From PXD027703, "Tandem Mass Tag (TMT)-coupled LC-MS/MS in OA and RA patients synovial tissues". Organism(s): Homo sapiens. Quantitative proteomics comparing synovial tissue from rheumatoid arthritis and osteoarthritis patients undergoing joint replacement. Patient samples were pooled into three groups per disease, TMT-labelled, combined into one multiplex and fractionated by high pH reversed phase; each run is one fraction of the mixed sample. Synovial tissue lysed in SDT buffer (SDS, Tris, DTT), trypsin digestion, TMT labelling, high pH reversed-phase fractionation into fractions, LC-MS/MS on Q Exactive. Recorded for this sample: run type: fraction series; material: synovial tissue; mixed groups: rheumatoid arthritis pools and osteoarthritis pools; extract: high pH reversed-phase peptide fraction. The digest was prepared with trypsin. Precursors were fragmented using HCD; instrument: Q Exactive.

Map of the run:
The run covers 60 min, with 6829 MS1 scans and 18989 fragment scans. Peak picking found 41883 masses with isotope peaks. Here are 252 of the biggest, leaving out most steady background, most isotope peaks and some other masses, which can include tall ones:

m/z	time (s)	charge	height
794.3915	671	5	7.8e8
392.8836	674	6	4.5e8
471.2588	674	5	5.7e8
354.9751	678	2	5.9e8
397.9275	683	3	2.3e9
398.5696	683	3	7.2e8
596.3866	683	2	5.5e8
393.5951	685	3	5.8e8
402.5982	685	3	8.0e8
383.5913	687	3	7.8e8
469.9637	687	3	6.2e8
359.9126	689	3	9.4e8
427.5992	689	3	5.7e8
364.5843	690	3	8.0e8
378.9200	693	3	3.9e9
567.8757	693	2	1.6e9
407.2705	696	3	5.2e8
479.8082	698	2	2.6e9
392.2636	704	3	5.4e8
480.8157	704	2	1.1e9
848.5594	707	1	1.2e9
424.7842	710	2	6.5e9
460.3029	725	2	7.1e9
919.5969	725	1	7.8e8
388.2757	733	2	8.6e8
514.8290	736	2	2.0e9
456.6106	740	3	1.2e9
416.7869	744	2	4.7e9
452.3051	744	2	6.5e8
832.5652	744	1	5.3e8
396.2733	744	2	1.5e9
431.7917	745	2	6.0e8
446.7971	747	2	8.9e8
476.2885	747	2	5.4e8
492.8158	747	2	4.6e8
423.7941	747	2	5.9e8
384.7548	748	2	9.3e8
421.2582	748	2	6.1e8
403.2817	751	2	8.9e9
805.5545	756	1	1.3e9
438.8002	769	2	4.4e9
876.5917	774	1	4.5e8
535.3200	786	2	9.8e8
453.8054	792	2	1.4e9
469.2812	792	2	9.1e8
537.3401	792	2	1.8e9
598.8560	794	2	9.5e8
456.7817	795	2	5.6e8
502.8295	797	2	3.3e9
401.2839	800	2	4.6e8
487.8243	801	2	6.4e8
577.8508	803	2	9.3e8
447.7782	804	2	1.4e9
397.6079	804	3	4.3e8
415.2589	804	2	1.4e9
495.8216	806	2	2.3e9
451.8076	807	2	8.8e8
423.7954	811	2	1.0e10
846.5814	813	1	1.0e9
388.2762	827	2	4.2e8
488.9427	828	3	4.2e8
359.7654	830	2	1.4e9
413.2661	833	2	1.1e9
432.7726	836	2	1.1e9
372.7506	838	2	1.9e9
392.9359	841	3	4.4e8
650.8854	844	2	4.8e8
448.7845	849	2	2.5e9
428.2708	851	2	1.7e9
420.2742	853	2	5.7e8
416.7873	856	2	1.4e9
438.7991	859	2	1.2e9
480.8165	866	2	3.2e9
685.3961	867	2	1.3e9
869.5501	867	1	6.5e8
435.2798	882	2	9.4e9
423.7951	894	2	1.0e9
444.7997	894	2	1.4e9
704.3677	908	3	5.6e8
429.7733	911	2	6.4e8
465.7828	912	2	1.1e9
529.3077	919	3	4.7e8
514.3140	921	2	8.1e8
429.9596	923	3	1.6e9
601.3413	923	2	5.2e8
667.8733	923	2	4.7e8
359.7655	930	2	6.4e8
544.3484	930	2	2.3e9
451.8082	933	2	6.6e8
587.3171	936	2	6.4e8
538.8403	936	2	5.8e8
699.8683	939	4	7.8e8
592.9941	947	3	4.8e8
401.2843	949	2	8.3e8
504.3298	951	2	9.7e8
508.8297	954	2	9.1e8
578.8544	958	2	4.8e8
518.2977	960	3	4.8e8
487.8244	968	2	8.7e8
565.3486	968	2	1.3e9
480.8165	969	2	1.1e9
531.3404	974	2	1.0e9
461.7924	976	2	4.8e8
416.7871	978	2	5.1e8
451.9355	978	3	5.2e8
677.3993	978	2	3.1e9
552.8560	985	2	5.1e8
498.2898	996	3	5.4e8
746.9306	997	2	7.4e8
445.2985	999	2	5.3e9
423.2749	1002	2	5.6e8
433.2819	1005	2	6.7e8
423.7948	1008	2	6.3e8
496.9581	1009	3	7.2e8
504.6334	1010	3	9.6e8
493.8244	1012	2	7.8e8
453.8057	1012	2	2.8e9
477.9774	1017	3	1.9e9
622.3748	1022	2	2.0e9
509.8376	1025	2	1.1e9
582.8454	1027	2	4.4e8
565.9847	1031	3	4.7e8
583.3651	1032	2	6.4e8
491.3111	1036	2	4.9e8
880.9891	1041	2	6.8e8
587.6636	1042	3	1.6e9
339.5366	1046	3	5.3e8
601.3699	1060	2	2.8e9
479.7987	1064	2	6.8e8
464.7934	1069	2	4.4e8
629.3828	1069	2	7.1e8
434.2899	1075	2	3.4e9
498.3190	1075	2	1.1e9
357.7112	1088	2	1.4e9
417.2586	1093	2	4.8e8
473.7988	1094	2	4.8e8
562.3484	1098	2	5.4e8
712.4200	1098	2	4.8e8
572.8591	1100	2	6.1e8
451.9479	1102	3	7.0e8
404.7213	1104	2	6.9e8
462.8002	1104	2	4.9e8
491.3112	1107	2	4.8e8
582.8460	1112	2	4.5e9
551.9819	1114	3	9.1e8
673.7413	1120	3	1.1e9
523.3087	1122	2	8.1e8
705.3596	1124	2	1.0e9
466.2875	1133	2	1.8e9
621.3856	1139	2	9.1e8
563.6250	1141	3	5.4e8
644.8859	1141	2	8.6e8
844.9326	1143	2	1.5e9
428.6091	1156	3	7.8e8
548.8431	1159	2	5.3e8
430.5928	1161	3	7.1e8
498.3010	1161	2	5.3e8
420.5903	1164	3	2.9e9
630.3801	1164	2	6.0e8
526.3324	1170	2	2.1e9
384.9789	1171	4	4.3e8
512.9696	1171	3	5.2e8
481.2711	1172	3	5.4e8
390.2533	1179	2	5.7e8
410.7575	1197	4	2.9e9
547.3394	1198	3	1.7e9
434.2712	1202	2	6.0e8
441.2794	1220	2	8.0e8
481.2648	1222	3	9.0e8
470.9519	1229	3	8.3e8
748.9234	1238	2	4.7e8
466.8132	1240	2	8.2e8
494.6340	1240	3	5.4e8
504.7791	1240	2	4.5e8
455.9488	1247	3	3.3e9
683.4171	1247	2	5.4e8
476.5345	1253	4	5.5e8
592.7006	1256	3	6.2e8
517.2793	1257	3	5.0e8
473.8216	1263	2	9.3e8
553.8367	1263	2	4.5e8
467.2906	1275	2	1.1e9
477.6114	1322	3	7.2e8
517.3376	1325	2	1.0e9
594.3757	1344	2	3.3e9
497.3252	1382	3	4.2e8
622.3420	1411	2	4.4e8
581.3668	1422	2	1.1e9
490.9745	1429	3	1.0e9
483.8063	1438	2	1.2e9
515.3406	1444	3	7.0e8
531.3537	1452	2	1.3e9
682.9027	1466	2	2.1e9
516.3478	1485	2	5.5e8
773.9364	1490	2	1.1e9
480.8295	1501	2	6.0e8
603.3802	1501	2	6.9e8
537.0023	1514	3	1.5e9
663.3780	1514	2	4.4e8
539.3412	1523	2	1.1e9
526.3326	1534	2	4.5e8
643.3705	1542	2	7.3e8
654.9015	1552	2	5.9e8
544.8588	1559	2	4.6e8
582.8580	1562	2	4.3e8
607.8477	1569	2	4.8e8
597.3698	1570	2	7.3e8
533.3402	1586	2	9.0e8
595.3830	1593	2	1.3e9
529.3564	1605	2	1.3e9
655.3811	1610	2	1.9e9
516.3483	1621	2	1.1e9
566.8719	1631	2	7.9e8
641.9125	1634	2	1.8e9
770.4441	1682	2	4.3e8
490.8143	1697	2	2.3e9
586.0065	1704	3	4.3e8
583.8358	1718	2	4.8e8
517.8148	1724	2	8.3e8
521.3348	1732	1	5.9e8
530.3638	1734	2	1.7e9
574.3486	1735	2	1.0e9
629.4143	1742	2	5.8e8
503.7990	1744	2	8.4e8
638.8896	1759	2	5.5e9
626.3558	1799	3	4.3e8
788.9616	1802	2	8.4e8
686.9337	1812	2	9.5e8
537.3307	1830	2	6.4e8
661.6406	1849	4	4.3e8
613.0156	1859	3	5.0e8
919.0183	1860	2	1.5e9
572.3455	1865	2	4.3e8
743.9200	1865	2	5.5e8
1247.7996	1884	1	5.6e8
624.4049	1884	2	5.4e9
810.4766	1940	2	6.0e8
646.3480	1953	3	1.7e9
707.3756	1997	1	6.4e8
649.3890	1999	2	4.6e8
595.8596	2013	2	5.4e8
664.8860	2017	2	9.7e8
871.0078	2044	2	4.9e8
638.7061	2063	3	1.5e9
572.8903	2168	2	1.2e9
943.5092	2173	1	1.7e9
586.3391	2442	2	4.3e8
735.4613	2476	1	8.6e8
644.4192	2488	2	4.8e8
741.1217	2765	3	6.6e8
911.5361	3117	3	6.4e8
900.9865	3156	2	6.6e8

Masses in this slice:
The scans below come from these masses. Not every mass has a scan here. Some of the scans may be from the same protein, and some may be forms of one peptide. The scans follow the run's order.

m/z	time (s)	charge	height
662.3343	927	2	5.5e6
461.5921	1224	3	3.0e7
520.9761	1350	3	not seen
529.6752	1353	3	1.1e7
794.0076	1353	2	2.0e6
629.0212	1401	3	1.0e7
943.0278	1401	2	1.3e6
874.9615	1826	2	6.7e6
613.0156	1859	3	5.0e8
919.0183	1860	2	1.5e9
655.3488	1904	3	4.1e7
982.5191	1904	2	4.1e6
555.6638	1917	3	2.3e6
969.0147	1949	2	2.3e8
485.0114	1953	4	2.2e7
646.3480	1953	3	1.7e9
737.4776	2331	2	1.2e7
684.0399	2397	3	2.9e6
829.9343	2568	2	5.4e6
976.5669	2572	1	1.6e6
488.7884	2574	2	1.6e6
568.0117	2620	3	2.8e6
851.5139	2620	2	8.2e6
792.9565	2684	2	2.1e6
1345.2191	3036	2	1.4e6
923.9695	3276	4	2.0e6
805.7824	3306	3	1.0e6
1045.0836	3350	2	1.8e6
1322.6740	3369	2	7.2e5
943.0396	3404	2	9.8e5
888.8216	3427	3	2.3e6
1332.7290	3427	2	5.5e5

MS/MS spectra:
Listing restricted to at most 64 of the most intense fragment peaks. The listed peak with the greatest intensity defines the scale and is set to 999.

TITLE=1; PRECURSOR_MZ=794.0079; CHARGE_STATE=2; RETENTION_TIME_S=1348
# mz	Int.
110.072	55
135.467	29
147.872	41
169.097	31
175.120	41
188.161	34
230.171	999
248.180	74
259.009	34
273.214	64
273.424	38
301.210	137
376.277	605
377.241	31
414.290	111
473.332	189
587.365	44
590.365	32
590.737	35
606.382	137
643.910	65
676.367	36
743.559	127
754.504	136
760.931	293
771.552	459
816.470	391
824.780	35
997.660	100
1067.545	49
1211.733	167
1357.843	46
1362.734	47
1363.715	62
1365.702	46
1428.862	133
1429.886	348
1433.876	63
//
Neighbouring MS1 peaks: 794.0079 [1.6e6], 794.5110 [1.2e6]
Possible sequences: {"[+229.1629]-ALK[+229.1629]PEVDK[+229.1629]": "probable"}
Identified fragments: intact tag 230.17; a1 273.21; b1 301.21; y1 376.28; b2 414.29; y6^2+ 587.37; y3 590.37; b7^2+ 606.38; y7^2+ 643.91; a3 743.56; b3 771.55; y5 816.47; b5 997.66; b7 1211.73

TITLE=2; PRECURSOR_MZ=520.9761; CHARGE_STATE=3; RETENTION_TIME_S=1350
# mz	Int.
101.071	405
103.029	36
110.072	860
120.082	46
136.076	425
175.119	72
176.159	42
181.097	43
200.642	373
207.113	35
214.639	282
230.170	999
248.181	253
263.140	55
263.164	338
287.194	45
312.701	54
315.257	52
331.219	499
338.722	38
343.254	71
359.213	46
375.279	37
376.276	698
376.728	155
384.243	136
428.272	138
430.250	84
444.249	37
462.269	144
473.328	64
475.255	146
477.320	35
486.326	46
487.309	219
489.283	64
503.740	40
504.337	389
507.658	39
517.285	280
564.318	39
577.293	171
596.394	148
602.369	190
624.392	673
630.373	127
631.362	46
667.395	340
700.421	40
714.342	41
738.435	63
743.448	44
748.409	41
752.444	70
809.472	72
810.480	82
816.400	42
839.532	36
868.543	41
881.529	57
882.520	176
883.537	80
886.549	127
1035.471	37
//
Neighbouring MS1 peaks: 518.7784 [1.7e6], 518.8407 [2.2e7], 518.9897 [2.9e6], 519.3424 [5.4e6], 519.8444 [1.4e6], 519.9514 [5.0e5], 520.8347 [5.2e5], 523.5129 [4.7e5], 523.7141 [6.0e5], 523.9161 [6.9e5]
Possible sequences: {"[+229.1629]-TPPVQAAYQK[+229.1629]": "secure"}
Identified fragments: Q immonium 101.07; Y immonium 136.08; intact tag 230.17; b1 331.22; y1 376.28; b2 428.27; y2-18 486.33; y2-17 487.31; y2 504.34; internal PPVQAA 564.32; a4 596.39; b4 624.39; y3 667.40; y4 738.44; b5 752.44; y5 809.47

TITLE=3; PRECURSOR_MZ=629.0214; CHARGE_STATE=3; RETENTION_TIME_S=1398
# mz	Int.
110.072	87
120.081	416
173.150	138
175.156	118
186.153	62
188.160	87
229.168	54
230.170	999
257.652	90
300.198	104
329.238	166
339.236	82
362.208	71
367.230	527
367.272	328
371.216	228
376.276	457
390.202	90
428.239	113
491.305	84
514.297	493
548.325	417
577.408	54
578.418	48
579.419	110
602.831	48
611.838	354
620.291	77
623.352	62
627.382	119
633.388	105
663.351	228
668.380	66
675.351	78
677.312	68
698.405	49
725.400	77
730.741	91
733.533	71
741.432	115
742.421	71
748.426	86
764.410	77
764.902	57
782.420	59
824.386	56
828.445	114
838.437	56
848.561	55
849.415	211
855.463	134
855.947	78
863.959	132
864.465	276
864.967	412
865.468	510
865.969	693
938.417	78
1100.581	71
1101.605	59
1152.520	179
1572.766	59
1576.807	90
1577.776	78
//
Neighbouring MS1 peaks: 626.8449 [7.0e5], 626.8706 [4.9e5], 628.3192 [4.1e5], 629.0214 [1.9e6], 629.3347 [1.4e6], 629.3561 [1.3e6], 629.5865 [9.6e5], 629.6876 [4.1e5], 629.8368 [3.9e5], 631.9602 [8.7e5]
Possible sequences: {"[+229.1629]-C[+57.0215]TEGFNVDK[+229.1629]K[+229.1629]": "secure"}
Identified fragments: F immonium 120.08; intact tag 230.17; a1 362.21; y2^2+ 367.27; y1 376.28; b1 390.20; b3 620.29; y7^2+ 633.39; b4 677.31; y2 733.53; y9^2+ 748.43; b5 824.39; y3 848.56; b6 938.42; b8 1152.52

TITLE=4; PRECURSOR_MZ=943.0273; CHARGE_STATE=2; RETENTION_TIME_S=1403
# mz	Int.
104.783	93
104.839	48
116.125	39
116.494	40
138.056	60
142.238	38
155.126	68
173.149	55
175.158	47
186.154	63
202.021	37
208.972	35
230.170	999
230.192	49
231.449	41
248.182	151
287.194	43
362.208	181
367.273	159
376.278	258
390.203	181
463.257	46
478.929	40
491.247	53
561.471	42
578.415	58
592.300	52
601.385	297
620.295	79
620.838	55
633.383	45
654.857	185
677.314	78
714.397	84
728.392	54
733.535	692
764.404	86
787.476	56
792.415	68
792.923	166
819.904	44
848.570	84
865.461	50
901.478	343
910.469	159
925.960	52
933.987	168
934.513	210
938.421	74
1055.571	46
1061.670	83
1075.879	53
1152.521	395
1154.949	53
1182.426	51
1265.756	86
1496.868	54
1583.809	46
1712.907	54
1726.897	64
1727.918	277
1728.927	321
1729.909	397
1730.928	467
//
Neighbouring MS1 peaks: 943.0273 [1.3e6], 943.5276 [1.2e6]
The same neutral mass as scan 3, in a different charge state and at about the same time. The peaks in common include that scan's b3, b4, b6, b8, y1, y2, y3 and y7^2+.
Possible sequences: {"[+229.1629]-C[+57.0215]TEGFNVDK[+229.1629]K[+229.1629]": "secure"}
Identified fragments: intact tag 230.17; a1 362.21; y1 376.28; b1 390.20; a2 463.26; b2 491.25; a3 592.30; b3 620.30; y7^2+ 633.38; b4 677.31; y2 733.54; y3 848.57; p-17^2+ 934.51; b6 938.42; y5 1061.67; b8 1152.52; y7 1265.76

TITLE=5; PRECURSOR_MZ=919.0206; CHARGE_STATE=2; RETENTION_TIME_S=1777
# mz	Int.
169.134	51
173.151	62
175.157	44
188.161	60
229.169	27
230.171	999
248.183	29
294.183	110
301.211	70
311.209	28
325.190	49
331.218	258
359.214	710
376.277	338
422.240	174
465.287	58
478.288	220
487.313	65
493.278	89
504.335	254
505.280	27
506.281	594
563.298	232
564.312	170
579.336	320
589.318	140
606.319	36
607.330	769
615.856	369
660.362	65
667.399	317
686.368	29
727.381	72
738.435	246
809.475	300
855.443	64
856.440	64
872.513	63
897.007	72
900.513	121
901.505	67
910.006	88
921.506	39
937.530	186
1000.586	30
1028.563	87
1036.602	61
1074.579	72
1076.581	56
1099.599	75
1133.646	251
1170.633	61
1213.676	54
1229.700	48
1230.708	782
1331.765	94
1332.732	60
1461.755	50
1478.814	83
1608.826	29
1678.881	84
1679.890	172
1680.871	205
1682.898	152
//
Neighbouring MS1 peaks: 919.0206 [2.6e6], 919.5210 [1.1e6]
Against scan 2, this peptide measures about 276.12 Da heavier. Recurring here: that scan's y1, y2, y3, y4 and y5. Shifted by that mass: scan 2's b1 to 607.33 (b3 here), b4 to 900.51 (b6 here), b5 to 1028.56 (b7 here).
Possible sequences: {"[+229.1629]-EFTPPVQAAYQK[+229.1629]": "secure"}
Identified fragments: intact tag 230.17; internal PPV 294.18; internal PVQ 325.19; a1 331.22; b1 359.21; y1 376.28; internal PPVQ 422.24; a2 478.29; y2-17 487.31; internal PPVQA 493.28; y2 504.34; b2 506.28; internal PPVQAA 564.31; a3 579.34; b3-18 589.32; b3 607.33; y9^2+ 615.86; y3 667.40; b4-18 686.37; y4 738.44; y5 809.48; a6 872.51; b6 900.51; p-18^2+ 910.01; y6 937.53; b7 1028.56; y7 1036.60; b8 1099.60; y8 1133.65; b9 1170.63; y9-17 1213.68; y9 1230.71; y10 1331.77; b11 1461.76; y11 1478.81

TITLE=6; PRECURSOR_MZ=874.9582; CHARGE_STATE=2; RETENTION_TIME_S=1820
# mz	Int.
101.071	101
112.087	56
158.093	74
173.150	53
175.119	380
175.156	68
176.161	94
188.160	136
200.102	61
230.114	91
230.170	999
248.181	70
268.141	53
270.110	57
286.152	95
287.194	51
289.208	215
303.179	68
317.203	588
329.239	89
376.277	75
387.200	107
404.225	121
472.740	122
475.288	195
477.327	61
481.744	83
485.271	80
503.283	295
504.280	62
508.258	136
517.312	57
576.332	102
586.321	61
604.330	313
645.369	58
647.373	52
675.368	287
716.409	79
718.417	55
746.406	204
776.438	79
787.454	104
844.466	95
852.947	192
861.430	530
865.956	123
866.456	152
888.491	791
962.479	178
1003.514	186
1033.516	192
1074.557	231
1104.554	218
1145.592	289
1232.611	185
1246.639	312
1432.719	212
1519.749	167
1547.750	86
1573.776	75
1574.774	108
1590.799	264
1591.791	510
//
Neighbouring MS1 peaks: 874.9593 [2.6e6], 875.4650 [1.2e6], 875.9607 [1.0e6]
Possible sequences: {"[+229.1629]-SWTAADTAAQITQR": "secure"}
Identified fragments: Q immonium 101.07; R-17 immonium 112.09; y1-17 158.09; y1 175.12; internal AQ 200.10; internal TQ 230.11; intact tag 230.17; y2-17 286.15; a1 289.21; y2 303.18; b1 317.20; y3-17 387.20; y3 404.23; a2 475.29; b2-18 485.27; b2 503.28; y4 517.31; a3 576.33; b3-18 586.32; b3 604.33; y5 645.37; a4 647.37; b4 675.37; y6 716.41; b5 746.41; b6 861.43; p-18^2+ 865.96; p-17^2+ 866.46; y8 888.49; b7 962.48; y9 1003.51; b8 1033.52; y10 1074.56; b9 1104.55; y11 1145.59; b10 1232.61; y12 1246.64; y13 1432.72

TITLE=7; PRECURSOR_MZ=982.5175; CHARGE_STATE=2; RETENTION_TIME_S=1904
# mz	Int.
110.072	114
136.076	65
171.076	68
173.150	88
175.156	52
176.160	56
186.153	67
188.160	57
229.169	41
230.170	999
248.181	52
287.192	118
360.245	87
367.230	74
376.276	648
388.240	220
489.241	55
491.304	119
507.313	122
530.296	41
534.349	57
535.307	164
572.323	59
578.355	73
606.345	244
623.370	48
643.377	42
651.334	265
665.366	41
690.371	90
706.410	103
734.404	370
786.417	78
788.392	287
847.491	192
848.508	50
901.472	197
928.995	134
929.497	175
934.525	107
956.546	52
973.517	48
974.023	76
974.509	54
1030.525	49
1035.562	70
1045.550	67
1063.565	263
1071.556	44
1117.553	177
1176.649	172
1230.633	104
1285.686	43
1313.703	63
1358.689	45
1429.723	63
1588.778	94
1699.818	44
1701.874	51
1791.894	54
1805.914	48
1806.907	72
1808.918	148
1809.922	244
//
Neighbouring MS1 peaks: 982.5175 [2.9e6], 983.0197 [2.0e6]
Possible sequences: {"[+229.1629]-GTFAQLSELHC[+57.0215]DK[+229.1629]": "secure"}
Identified fragments: H immonium 110.07; intact tag 230.17; b1 287.19; a2 360.25; y1 376.28; b2 388.24; y2 491.30; a3 507.31; b3 535.31; a4 578.36; b4 606.35; y3 651.33; a5 706.41; b5 734.40; y4 788.39; b6 847.49; y5 901.47; b7 934.53; p-18^2+ 973.52; p-18^2+ iso1 974.02; y6 1030.53; a8 1035.56; b8-18 1045.55; b8 1063.57; y7 1117.55; b9 1176.65; y8 1230.63; b10 1313.70; y9 1358.69; y10 1429.72; b12 1588.78

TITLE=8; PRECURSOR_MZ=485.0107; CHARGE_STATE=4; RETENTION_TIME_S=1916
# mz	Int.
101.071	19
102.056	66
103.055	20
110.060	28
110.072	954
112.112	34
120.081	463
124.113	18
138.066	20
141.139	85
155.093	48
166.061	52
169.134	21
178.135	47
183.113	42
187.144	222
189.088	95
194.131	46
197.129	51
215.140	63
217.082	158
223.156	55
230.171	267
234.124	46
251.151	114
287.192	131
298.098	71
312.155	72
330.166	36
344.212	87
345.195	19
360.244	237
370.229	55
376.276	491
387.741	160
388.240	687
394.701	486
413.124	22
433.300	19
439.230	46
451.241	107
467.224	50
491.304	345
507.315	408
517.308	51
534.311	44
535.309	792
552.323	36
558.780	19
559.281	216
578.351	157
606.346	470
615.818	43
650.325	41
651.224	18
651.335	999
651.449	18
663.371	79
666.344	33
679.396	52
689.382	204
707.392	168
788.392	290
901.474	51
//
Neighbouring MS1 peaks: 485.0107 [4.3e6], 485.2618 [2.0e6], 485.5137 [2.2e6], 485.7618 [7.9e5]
Possible sequences: {"[+229.1629]-GTFATLSELHC[+57.0215]DK[+229.1629]": "secure"}
Identified fragments: E immonium 102.06; H immonium 110.07; F immonium 120.08; internal TL-28 187.14; internal SE-28 189.09; internal TL-18 197.13; internal TL 215.14; internal SE 217.08; internal LH-28 223.16; intact tag 230.17; internal LH 251.15; b1 287.19; internal HC[+57.0215] 298.10; internal LSE-18 312.16; internal LSE 330.17; a2 360.24; b2-18 370.23; y1 376.28; b2 388.24; y4^2+ 394.70; internal HC[+57.0215]D 413.12; y5^2+ 451.24; internal SELH 467.22; y2 491.30; a3 507.32; b3 535.31; y7^2+ 559.28; a4 578.35; b4 606.35; y8^2+ 615.82; y3 651.34; y9^2+ 666.34; a5 679.40; b5-18 689.38; b5 707.39; y4 788.39; y5 901.47

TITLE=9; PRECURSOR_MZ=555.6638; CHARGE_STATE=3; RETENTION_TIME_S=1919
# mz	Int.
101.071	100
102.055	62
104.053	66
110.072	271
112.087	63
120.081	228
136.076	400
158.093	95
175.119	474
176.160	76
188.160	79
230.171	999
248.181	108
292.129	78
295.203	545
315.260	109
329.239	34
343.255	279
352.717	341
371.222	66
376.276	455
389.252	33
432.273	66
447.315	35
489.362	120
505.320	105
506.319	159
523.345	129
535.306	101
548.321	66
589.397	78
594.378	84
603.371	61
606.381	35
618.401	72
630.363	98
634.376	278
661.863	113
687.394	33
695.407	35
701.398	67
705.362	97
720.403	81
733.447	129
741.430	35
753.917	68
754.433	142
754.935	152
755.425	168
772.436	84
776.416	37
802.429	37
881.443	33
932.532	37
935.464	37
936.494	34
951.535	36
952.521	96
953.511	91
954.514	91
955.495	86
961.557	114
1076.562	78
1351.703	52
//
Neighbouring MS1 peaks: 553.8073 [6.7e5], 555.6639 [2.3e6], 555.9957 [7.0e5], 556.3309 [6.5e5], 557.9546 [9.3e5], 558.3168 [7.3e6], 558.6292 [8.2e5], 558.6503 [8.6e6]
Possible sequences: {"[+229.1629]-LYQVLDDGK[+229.1629]R": "secure"}
Identified fragments: Q immonium 101.07; R-17 immonium 112.09; Y immonium 136.08; y1-17 158.09; y1 175.12; intact tag 230.17; y3^2+ 295.20; a1 315.26; b1 343.26; y4^2+ 352.72; b2 506.32; y3 589.40; a3 606.38; b3 634.38; y9^2+ 661.86; y4-17 687.39; b4 733.45; y5-17 802.43; y6 932.53; b6 961.56

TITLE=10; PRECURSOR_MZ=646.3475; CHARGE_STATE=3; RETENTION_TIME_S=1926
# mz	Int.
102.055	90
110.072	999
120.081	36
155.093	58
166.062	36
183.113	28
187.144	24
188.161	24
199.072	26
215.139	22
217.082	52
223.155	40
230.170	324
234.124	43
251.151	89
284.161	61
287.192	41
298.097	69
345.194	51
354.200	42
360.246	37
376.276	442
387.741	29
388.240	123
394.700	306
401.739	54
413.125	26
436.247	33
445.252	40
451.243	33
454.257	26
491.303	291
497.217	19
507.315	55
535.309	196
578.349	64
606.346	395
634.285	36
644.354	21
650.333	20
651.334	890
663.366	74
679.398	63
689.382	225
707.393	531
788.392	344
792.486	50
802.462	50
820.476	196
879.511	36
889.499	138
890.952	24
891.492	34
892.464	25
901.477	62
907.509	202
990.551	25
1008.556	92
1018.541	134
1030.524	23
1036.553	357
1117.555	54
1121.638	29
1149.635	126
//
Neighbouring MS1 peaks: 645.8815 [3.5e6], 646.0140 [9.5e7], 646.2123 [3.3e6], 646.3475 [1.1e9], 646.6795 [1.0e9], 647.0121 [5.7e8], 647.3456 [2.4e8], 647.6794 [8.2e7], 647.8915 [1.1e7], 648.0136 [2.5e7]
Same neutral mass as scan 8, at another charge and at about the same time. Recurring here: scan 8's b5, y1, y2, y3, y4, y4^2+, y5 and y5^2+.
Possible sequences: {"[+229.1629]-GTFATLSELHC[+57.0215]DK[+229.1629]": "secure"}
Identified fragments: E immonium 102.06; H immonium 110.07; F immonium 120.08; internal TL-28 187.14; internal SE-18 199.07; internal TL 215.14; internal SE 217.08; internal LH-28 223.16; intact tag 230.17; internal LH 251.15; b1 287.19; internal HC[+57.0215] 298.10; a2 360.25; y1 376.28; b2 388.24; y4^2+ 394.70; internal HC[+57.0215]D 413.13; y5^2+ 451.24; y2 491.30; a3 507.32; b3 535.31; a4 578.35; b4 606.35; y3 651.33; a5 679.40; b5-18 689.38; b5 707.39; y4 788.39; a6 792.49; b6-18 802.46; b6 820.48; a7 879.51; b7-18 889.50; y5 901.48; b7 907.51; a8 1008.56; b8-18 1018.54; y6 1030.52; b8 1036.55; y7 1117.56; a9 1121.64; b9 1149.64

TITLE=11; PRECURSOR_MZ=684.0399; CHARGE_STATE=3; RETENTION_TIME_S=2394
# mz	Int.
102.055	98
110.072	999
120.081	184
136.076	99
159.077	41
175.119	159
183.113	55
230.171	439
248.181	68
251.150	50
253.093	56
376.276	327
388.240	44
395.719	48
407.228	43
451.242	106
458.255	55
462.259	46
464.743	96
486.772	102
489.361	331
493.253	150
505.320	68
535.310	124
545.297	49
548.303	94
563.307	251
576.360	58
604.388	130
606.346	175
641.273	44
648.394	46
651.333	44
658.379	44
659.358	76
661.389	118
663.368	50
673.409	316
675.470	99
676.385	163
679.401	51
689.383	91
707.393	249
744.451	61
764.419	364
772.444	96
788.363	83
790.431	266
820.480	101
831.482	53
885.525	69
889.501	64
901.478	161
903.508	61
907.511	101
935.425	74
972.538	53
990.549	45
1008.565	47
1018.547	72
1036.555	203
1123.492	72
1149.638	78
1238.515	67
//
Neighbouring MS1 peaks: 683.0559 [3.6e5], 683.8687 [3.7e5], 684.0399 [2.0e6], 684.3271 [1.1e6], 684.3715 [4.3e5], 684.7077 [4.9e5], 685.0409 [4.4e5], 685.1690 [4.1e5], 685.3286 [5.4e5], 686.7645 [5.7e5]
Relative to scan 10, this peptide measures about 113.08 Da heavier. Shared peaks include that scan's b2, b3, b4, b5, b6, b7, b8 and b9. Shifted by that mass, divided by the ion's charge: scan 10's y1 to 489.36 (y2 here), y2 to 604.39 (y3 here), y3 to 764.42 (y4 here), y4 to 901.48 (y5 here), y4^2+ to 451.24 (y5^2+ here).
Possible sequences: {"[+229.1629]-GTFATLSELHC[+57.0215]DK[+229.1629]L": "secure"}
Identified fragments: E immonium 102.06; H immonium 110.07; F immonium 120.08; intact tag 230.17; internal LH 251.15; b2 388.24; y5^2+ 451.24; y2 489.36; b3 535.31; y3 604.39; b4 606.35; a5 679.40; b5-18 689.38; b5 707.39; y4 764.42; b6 820.48; b7-18 889.50; y5 901.48; b7 907.51; a8 1008.57; b8-18 1018.55; b8 1036.56; b9 1149.64

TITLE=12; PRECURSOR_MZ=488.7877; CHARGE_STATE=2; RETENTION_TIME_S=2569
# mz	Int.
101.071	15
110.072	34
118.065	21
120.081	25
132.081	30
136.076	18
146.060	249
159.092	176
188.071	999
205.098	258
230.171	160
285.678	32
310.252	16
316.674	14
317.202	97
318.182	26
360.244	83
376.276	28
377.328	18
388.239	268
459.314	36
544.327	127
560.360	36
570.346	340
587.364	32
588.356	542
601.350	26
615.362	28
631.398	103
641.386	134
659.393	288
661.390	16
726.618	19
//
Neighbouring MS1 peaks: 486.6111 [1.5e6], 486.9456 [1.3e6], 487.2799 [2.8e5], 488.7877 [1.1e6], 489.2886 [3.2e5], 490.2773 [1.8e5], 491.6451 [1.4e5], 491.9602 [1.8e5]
Possible sequences: {"[+229.1629]-SAVTALW": "secure"}
Identified fragments: W immonium 159.09; y1 205.10; intact tag 230.17; b1 317.20; y2 318.18; a2 360.24; b2 388.24; a3 459.31; a4 560.36; b4-18 570.35; b4 588.36; a5 631.40; b5-18 641.39; b5 659.39

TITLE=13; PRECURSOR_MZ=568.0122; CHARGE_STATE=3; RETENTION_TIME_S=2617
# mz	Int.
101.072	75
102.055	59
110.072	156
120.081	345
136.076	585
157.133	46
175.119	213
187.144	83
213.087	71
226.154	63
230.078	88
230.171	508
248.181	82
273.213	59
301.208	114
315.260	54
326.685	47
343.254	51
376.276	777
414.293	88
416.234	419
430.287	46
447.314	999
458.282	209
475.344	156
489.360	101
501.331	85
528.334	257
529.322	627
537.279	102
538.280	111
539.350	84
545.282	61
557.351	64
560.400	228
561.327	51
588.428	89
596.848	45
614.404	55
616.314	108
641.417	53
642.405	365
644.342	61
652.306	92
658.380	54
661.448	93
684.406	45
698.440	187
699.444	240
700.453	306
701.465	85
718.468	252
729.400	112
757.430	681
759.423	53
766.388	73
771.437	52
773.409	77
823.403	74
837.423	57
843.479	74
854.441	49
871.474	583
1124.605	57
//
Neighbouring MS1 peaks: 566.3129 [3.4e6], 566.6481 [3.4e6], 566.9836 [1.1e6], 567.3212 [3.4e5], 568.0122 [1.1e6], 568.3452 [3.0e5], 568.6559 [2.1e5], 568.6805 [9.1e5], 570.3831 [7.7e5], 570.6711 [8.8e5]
Possible sequences: {"[+229.1629]-ADLIN[+0.9840]NLGTIAK[+229.1629]": "secure"}
Identified fragments: internal N[+0.9840]N 230.08; intact tag 230.17; a1 273.21; b1 301.21; y1 376.28; b2 416.23; y2-17 430.29; y2 447.31; b3 529.32; y3 560.40; b4 642.41; y4 661.45; y5-18 700.45; y5 718.47; b5 757.43; a6 843.48; b6-17 854.44; b6 871.47

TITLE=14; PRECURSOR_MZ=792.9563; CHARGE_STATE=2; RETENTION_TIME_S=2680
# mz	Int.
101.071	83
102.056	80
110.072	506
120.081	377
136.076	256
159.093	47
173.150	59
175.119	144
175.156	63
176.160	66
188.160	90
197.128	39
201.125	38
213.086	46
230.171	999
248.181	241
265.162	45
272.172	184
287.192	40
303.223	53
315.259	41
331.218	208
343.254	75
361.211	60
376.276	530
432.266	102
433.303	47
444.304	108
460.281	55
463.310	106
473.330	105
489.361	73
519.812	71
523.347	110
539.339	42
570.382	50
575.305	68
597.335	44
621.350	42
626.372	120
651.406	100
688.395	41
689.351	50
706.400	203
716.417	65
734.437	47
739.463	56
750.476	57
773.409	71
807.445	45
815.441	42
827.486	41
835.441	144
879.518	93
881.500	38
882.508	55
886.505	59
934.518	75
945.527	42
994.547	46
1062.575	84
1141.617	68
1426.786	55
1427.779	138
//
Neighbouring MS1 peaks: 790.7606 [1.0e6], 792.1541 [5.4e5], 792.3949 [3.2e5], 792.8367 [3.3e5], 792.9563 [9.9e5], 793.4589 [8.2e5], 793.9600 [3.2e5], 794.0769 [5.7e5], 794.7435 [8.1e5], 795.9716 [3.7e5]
Possible sequences: {"[+229.1629]-TLFDEVQFK[+229.1629]": "secure"}
Identified fragments: Q immonium 101.07; E immonium 102.06; F immonium 120.08; intact tag 230.17; a1 303.22; b1 331.22; y1 376.28; b2 444.30; y2 523.35; y3 651.41; b4-18 688.40; b4 706.40; y4 750.48; a5 807.45; b5 835.44; y5 879.52; b6 934.52; y6 994.55; b7 1062.58; y7 1141.62

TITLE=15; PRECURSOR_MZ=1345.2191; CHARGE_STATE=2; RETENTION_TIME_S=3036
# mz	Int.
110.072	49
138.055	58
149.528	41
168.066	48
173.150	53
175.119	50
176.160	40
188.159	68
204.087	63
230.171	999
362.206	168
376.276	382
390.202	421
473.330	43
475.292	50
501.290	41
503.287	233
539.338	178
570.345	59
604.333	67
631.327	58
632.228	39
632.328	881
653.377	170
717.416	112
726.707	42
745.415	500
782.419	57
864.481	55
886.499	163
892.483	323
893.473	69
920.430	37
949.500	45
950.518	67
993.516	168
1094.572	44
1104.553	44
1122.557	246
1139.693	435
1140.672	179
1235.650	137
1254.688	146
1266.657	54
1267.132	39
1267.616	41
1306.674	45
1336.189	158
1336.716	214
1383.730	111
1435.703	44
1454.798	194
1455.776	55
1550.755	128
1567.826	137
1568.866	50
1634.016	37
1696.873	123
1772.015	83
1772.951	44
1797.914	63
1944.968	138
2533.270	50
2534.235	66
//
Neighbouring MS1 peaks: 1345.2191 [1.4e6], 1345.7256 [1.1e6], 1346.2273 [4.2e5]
Possible sequences: {"[+229.1629]-C[+57.0215]LELFTELAEDK[+229.1629]ENYK[+229.1629]": "secure"}
Identified fragments: intact tag 230.17; a1 362.21; y1 376.28; b1 390.20; a2 475.29; b2 503.29; y2 539.34; a3 604.33; b3 632.33; y3 653.38; a4 717.42; b4 745.42; y4 782.42; a5 864.48; b5 892.48; b6 993.52; a7 1094.57; b7-18 1104.55; b7 1122.56; y5 1139.69; b8 1235.65; y6 1254.69; b9 1306.67; p-17^2+ 1336.72; y7 1383.73; y8 1454.80; b11 1550.76

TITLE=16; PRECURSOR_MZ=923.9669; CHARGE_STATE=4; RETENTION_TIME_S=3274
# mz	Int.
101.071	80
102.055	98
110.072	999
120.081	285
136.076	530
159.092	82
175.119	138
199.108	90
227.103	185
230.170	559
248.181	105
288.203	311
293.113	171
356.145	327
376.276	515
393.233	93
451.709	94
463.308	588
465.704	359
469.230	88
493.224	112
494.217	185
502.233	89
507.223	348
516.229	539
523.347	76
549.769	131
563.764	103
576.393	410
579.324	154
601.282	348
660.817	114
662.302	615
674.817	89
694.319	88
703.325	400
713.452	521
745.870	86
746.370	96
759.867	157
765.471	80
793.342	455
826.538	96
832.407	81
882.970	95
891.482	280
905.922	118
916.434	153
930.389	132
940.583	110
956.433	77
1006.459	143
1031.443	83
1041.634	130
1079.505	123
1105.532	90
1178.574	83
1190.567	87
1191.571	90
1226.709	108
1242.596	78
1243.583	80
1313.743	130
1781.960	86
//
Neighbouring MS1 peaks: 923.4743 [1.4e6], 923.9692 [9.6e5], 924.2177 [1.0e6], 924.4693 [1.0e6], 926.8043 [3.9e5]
Possible sequences: {"[+229.1629]-MGEDMHTIGFGIYEVPEELSGQTNIHLSK[+229.1629] via the M+2 peak": "secure"}
Identified fragments: Q immonium 101.07; E immonium 102.06; H immonium 110.07; F immonium 120.08; Y immonium 136.08; internal PE-28 199.11; internal PE 227.10; intact tag 230.17; internal YE 293.11; internal PEE 356.15; y1 376.28; y2 463.31; b6^2+ 465.70; internal PEEL 469.23; b7-18^2+ 507.22; b7^2+ 516.23; b8-18^2+ 563.76; y3 576.39; b9^2+ 601.28; b4 662.30; b10^2+ 674.82; b11-18^2+ 694.32; b11^2+ 703.33; y4 713.45; b12^2+ 759.87; b5 793.34; y5 826.54; y14-17^2+ 882.97; y14^2+ 891.48; b14^2+ 905.92; y6 940.58; b7 1031.44; y7 1041.63; y9 1226.71; y10 1313.74; y14 1781.96

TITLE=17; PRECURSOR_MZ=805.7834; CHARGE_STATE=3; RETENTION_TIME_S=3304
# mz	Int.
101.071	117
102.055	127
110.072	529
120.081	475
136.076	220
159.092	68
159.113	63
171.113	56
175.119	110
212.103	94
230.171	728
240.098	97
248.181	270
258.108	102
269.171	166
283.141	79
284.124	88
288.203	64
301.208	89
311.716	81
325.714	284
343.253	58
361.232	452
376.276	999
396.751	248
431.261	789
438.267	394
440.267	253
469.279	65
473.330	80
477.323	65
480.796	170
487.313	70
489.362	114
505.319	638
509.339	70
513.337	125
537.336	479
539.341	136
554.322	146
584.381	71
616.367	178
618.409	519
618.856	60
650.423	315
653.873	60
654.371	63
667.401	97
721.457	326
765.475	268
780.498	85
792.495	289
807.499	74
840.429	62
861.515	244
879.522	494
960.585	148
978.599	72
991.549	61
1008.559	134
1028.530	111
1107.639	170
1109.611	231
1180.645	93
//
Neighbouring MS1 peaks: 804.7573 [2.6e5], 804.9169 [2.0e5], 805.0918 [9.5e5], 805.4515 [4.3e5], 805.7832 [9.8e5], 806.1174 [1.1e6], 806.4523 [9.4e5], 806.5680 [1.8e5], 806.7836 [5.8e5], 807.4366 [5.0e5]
Possible sequences: {"[+229.1629]-AHVLAASVEQATENFLEK[+229.1629]": "probable", "[+229.1629]-AHVLAASVEQATNEFLEK[+229.1629]": "outside chance"}
These differ by one swap of neighbours.
Identified fragments (top candidate): Q immonium 101.07; E immonium 102.06; H immonium 110.07; F immonium 120.08; intact tag 230.17; internal EQ-18 240.10; internal EQ 258.11; b3^2+ 269.17; b1 301.21; b4^2+ 325.71; b5^2+ 361.23; y1 376.28; b6^2+ 396.75; b7-18^2+ 431.26; b2 438.27; b7^2+ 440.27; b8-18^2+ 480.80; y2-18 487.31; y2 505.32; a3 509.34; b3 537.34; b9^2+ 554.32; y3 618.41; b4 650.42; b11^2+ 653.87; b11^2+ iso1 654.37; b5 721.46; y4 765.48; b6 792.50; b7-18 861.52; b7 879.52; b8-18 960.59; b8 978.60; y6 1008.56; b9 1107.64; y7 1109.61; y8 1180.65

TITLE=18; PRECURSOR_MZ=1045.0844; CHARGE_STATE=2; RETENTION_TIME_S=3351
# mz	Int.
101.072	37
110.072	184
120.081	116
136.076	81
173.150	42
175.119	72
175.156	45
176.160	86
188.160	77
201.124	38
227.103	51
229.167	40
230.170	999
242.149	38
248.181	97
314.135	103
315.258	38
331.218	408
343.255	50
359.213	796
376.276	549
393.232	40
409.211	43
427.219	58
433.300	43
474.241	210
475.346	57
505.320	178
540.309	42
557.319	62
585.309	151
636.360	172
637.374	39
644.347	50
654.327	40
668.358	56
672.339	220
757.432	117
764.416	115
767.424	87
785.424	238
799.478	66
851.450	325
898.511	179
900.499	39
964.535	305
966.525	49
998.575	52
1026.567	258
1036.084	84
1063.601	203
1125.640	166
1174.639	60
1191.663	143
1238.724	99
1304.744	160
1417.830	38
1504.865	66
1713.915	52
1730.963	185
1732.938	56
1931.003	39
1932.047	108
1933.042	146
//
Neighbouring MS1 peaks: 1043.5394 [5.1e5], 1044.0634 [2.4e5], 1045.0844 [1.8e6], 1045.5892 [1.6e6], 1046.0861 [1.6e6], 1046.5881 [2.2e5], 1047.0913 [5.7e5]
Possible sequences: {"[+229.1629]-EPESILQVLSQMEK[+229.1629]": "secure"}
Identified fragments: Q immonium 101.07; internal SI 201.12; internal PE 227.10; intact tag 230.17; internal LQ 242.15; internal PES 314.14; a1 331.22; b1 359.21; y1 376.28; internal PESI 427.22; y2 505.32; a3 557.32; b3 585.31; y3 636.36; a4 644.35; b4-18 654.33; internal PESILQ 668.36; b4 672.34; a5 757.43; y4 764.42; b5-18 767.42; b5 785.42; y5 851.45; b6 898.51; y6 964.54; a7 998.58; b7 1026.57; p-18^2+ 1036.08; y7 1063.60; b8 1125.64; y8-17 1174.64; y8 1191.66; b9 1238.72; y9 1304.74; y10 1417.83; y11 1504.87; b13 1713.92; y13 1730.96

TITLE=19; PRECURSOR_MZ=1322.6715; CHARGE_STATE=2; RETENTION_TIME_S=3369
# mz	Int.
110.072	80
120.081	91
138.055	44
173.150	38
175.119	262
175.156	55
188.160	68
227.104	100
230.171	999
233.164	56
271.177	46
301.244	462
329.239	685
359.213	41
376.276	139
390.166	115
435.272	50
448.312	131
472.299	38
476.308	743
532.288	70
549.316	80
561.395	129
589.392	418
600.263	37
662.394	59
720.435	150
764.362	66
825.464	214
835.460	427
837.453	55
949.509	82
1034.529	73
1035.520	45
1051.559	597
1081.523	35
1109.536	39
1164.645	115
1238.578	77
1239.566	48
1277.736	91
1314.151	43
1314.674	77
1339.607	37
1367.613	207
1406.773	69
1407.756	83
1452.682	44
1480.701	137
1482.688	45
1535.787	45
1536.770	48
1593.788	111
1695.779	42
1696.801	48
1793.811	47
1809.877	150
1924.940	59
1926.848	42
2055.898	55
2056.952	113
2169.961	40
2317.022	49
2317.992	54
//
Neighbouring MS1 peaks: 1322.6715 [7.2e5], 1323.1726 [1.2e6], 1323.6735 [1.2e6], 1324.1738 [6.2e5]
Possible sequences: {"[+229.1629]-VFIMDNC[+57.0215]EELIPEYLNFIR": "secure"}
Identified fragments: F immonium 120.08; y1 175.12; internal PE 227.10; intact tag 230.17; y2-17 271.18; a1 301.24; b1 329.24; internal PEY 390.17; y3 435.27; a2 448.31; b2 476.31; y4-17 532.29; y4 549.32; a3 561.40; b3 589.39; y5 662.39; b4 720.44; internal PEYLNF 764.36; y6 825.46; b5 835.46; b6 949.51; y8-17 1034.53; y8 1051.56; b7 1109.54; y9 1164.65; b8 1238.58; y10 1277.74; p-17^2+ 1314.15; b9 1367.61; y11 1406.77; b10 1480.70; b11 1593.79; y14 1809.88

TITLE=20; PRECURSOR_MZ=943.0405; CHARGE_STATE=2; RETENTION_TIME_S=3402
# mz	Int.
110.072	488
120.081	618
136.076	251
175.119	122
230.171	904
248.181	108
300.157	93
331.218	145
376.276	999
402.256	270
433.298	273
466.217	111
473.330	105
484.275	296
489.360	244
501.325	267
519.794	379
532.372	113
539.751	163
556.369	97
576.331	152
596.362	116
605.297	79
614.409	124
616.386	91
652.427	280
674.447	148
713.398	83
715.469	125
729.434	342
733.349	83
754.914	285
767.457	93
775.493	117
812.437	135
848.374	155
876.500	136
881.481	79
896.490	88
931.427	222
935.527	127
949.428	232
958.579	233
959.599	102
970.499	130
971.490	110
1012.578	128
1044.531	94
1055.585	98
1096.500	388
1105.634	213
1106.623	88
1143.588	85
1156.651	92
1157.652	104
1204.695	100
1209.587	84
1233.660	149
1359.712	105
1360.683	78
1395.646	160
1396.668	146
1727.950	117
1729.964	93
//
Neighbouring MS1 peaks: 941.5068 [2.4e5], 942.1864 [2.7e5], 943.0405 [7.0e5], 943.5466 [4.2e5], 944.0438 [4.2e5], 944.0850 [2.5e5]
Possible sequences: {"[+229.1629]-TAVLDFIEDYLK[+229.1629]": "secure"}
Identified fragments: F immonium 120.08; Y immonium 136.08; intact tag 230.17; b1 331.22; y1 376.28; b2 402.26; a3 473.33; y2 489.36; b3 501.33; b4 614.41; y3 652.43; b5 729.43; y4 767.46; b6 876.50; y5 896.49; y7 1156.65; y7 iso1 1157.65; b9 1233.66

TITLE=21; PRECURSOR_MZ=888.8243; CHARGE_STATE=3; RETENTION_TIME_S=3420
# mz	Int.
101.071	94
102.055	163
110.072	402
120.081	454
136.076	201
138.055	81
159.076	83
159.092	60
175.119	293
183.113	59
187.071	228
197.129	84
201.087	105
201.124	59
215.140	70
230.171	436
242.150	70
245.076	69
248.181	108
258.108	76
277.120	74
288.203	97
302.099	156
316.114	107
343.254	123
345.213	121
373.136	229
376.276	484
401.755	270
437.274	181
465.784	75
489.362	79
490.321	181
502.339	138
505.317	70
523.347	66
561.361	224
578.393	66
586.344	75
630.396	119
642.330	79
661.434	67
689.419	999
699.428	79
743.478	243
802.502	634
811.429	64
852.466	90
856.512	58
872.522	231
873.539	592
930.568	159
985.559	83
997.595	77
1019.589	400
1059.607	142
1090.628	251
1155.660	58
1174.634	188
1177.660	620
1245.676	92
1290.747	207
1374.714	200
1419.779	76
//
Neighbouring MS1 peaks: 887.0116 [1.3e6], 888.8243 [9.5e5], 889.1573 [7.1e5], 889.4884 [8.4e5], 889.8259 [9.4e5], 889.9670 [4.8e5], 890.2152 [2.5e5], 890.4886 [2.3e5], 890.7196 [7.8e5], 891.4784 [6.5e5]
Possible sequences: {"[+229.1629]-LFAQLAGEDAEISAFELQTILR": "secure"}
Identified fragments: Q immonium 101.07; E immonium 102.06; F immonium 120.08; internal SA 159.08; y1 175.12; internal IS-18 183.11; internal GE 187.07; internal TI-18 197.13; internal AE 201.09; internal IS 201.12; internal TI 215.14; intact tag 230.17; internal QL 242.15; internal ED 245.08; internal AGE 258.11; internal FE 277.12; y2 288.20; internal GED 302.10; internal EDA 316.11; b1 343.25; internal AGED 373.14; b2 490.32; y4 502.34; b3 561.36; y5 630.40; b4 689.42; y6 743.48; b5 802.50; b6-17 856.51; y7 872.52; b6 873.54; b7 930.57; y8 1019.59; b8 1059.61; y9 1090.63; b9 1174.63; y10 1177.66; b10 1245.68; y11 1290.75; b11 1374.71; y12 1419.78

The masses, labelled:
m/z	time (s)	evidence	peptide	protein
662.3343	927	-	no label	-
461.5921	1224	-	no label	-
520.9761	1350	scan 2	[+229.1629]-TPPVQAAYQK[+229.1629]	HBB (or a close relative)
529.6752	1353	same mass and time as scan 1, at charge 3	[+229.1629]-ALK[+229.1629]PEVDK[+229.1629]	CTNNA1
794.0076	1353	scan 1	[+229.1629]-ALK[+229.1629]PEVDK[+229.1629]	CTNNA1
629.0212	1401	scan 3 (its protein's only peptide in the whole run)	[+229.1629]-C[+57.0215]TEGFNVDK[+229.1629]K[+229.1629]	VTN (rests on one peptide)
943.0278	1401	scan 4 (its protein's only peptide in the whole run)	[+229.1629]-C[+57.0215]TEGFNVDK[+229.1629]K[+229.1629]	VTN (rests on one peptide)
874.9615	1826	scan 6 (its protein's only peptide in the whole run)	[+229.1629]-SWTAADTAAQITQR	HLA-B (or a close relative) (rests on one peptide)
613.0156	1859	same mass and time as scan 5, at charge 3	[+229.1629]-EFTPPVQAAYQK[+229.1629]	HBB (or a close relative)
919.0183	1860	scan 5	[+229.1629]-EFTPPVQAAYQK[+229.1629]	HBB (or a close relative)
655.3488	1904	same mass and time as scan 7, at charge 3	[+229.1629]-GTFAQLSELHC[+57.0215]DK[+229.1629]	HBG2 (or a close relative)
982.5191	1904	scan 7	[+229.1629]-GTFAQLSELHC[+57.0215]DK[+229.1629]	HBG2 (or a close relative)
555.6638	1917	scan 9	[+229.1629]-LYQVLDDGK[+229.1629]R	SYNE1
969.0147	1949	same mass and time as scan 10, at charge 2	[+229.1629]-GTFATLSELHC[+57.0215]DK[+229.1629]	HBB (or a close relative)
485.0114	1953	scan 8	[+229.1629]-GTFATLSELHC[+57.0215]DK[+229.1629]	HBB (or a close relative)
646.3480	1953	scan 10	[+229.1629]-GTFATLSELHC[+57.0215]DK[+229.1629]	HBB (or a close relative)
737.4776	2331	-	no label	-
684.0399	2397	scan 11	[+229.1629]-GTFATLSELHC[+57.0215]DK[+229.1629]L	HBB (or a close relative)
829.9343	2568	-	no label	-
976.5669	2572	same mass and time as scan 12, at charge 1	[+229.1629]-SAVTALW	HBB (or a close relative)
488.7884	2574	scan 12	[+229.1629]-SAVTALW	HBB (or a close relative)
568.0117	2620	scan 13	[+229.1629]-ADLIN[+0.9840]NLGTIAK[+229.1629]	HSP90AA1 (or a close relative)
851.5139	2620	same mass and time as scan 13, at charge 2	[+229.1629]-ADLIN[+0.9840]NLGTIAK[+229.1629]	HSP90AA1 (or a close relative)
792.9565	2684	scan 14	[+229.1629]-TLFDEVQFK[+229.1629]	SYNE1
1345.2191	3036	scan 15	[+229.1629]-C[+57.0215]LELFTELAEDK[+229.1629]ENYK[+229.1629]	HSP90AA1
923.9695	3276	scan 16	[+229.1629]-MGEDMHTIGFGIYEVPEELSGQTNIHLSK[+229.1629] via the M+2 peak	CAPN2
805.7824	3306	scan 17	[+229.1629]-AHVLAASVEQATENFLEK[+229.1629]	CTNNA1
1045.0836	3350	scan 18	[+229.1629]-EPESILQVLSQMEK[+229.1629]	GOT1
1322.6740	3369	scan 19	[+229.1629]-VFIMDNC[+57.0215]EELIPEYLNFIR	HSP90AA1
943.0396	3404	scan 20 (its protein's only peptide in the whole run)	[+229.1629]-TAVLDFIEDYLK[+229.1629]	STX18 (rests on one peptide)
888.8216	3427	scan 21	[+229.1629]-LFAQLAGEDAEISAFELQTILR	CAPN2
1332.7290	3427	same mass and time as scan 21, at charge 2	[+229.1629]-LFAQLAGEDAEISAFELQTILR	CAPN2

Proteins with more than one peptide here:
- Scans 1 and 17: 2 peptides of Catenin alpha-1 (CTNNA1, P35221). These scans cover residues 58-75 and 179-186 of its 906 residues.
- Scans 2, 5, 8, 10, 11 and 12: 5 peptides of Hemoglobin subunit beta (HBB, P68871). These scans cover residues 10-16, 84-97 and 122-133 of its 147 residues.
- Scans 9 and 14: 2 peptides of Nesprin-1 (SYNE1, Q8NF91). These scans cover residues 6746-6755 and 7602-7610 of its 8797 residues.
- Scans 13, 15 and 19: 3 peptides of Heat shock protein HSP 90-alpha (HSP90AA1, P07900). These scans cover residues 101-112, 368-386 and 420-435 of its 732 residues. 1 of the peptides could also come from a close relative.
- Scans 16 and 21: 2 peptides of Calpain-2 catalytic subunit (CAPN2, P17655). These scans cover residues 422-450 and 537-558 of its 700 residues.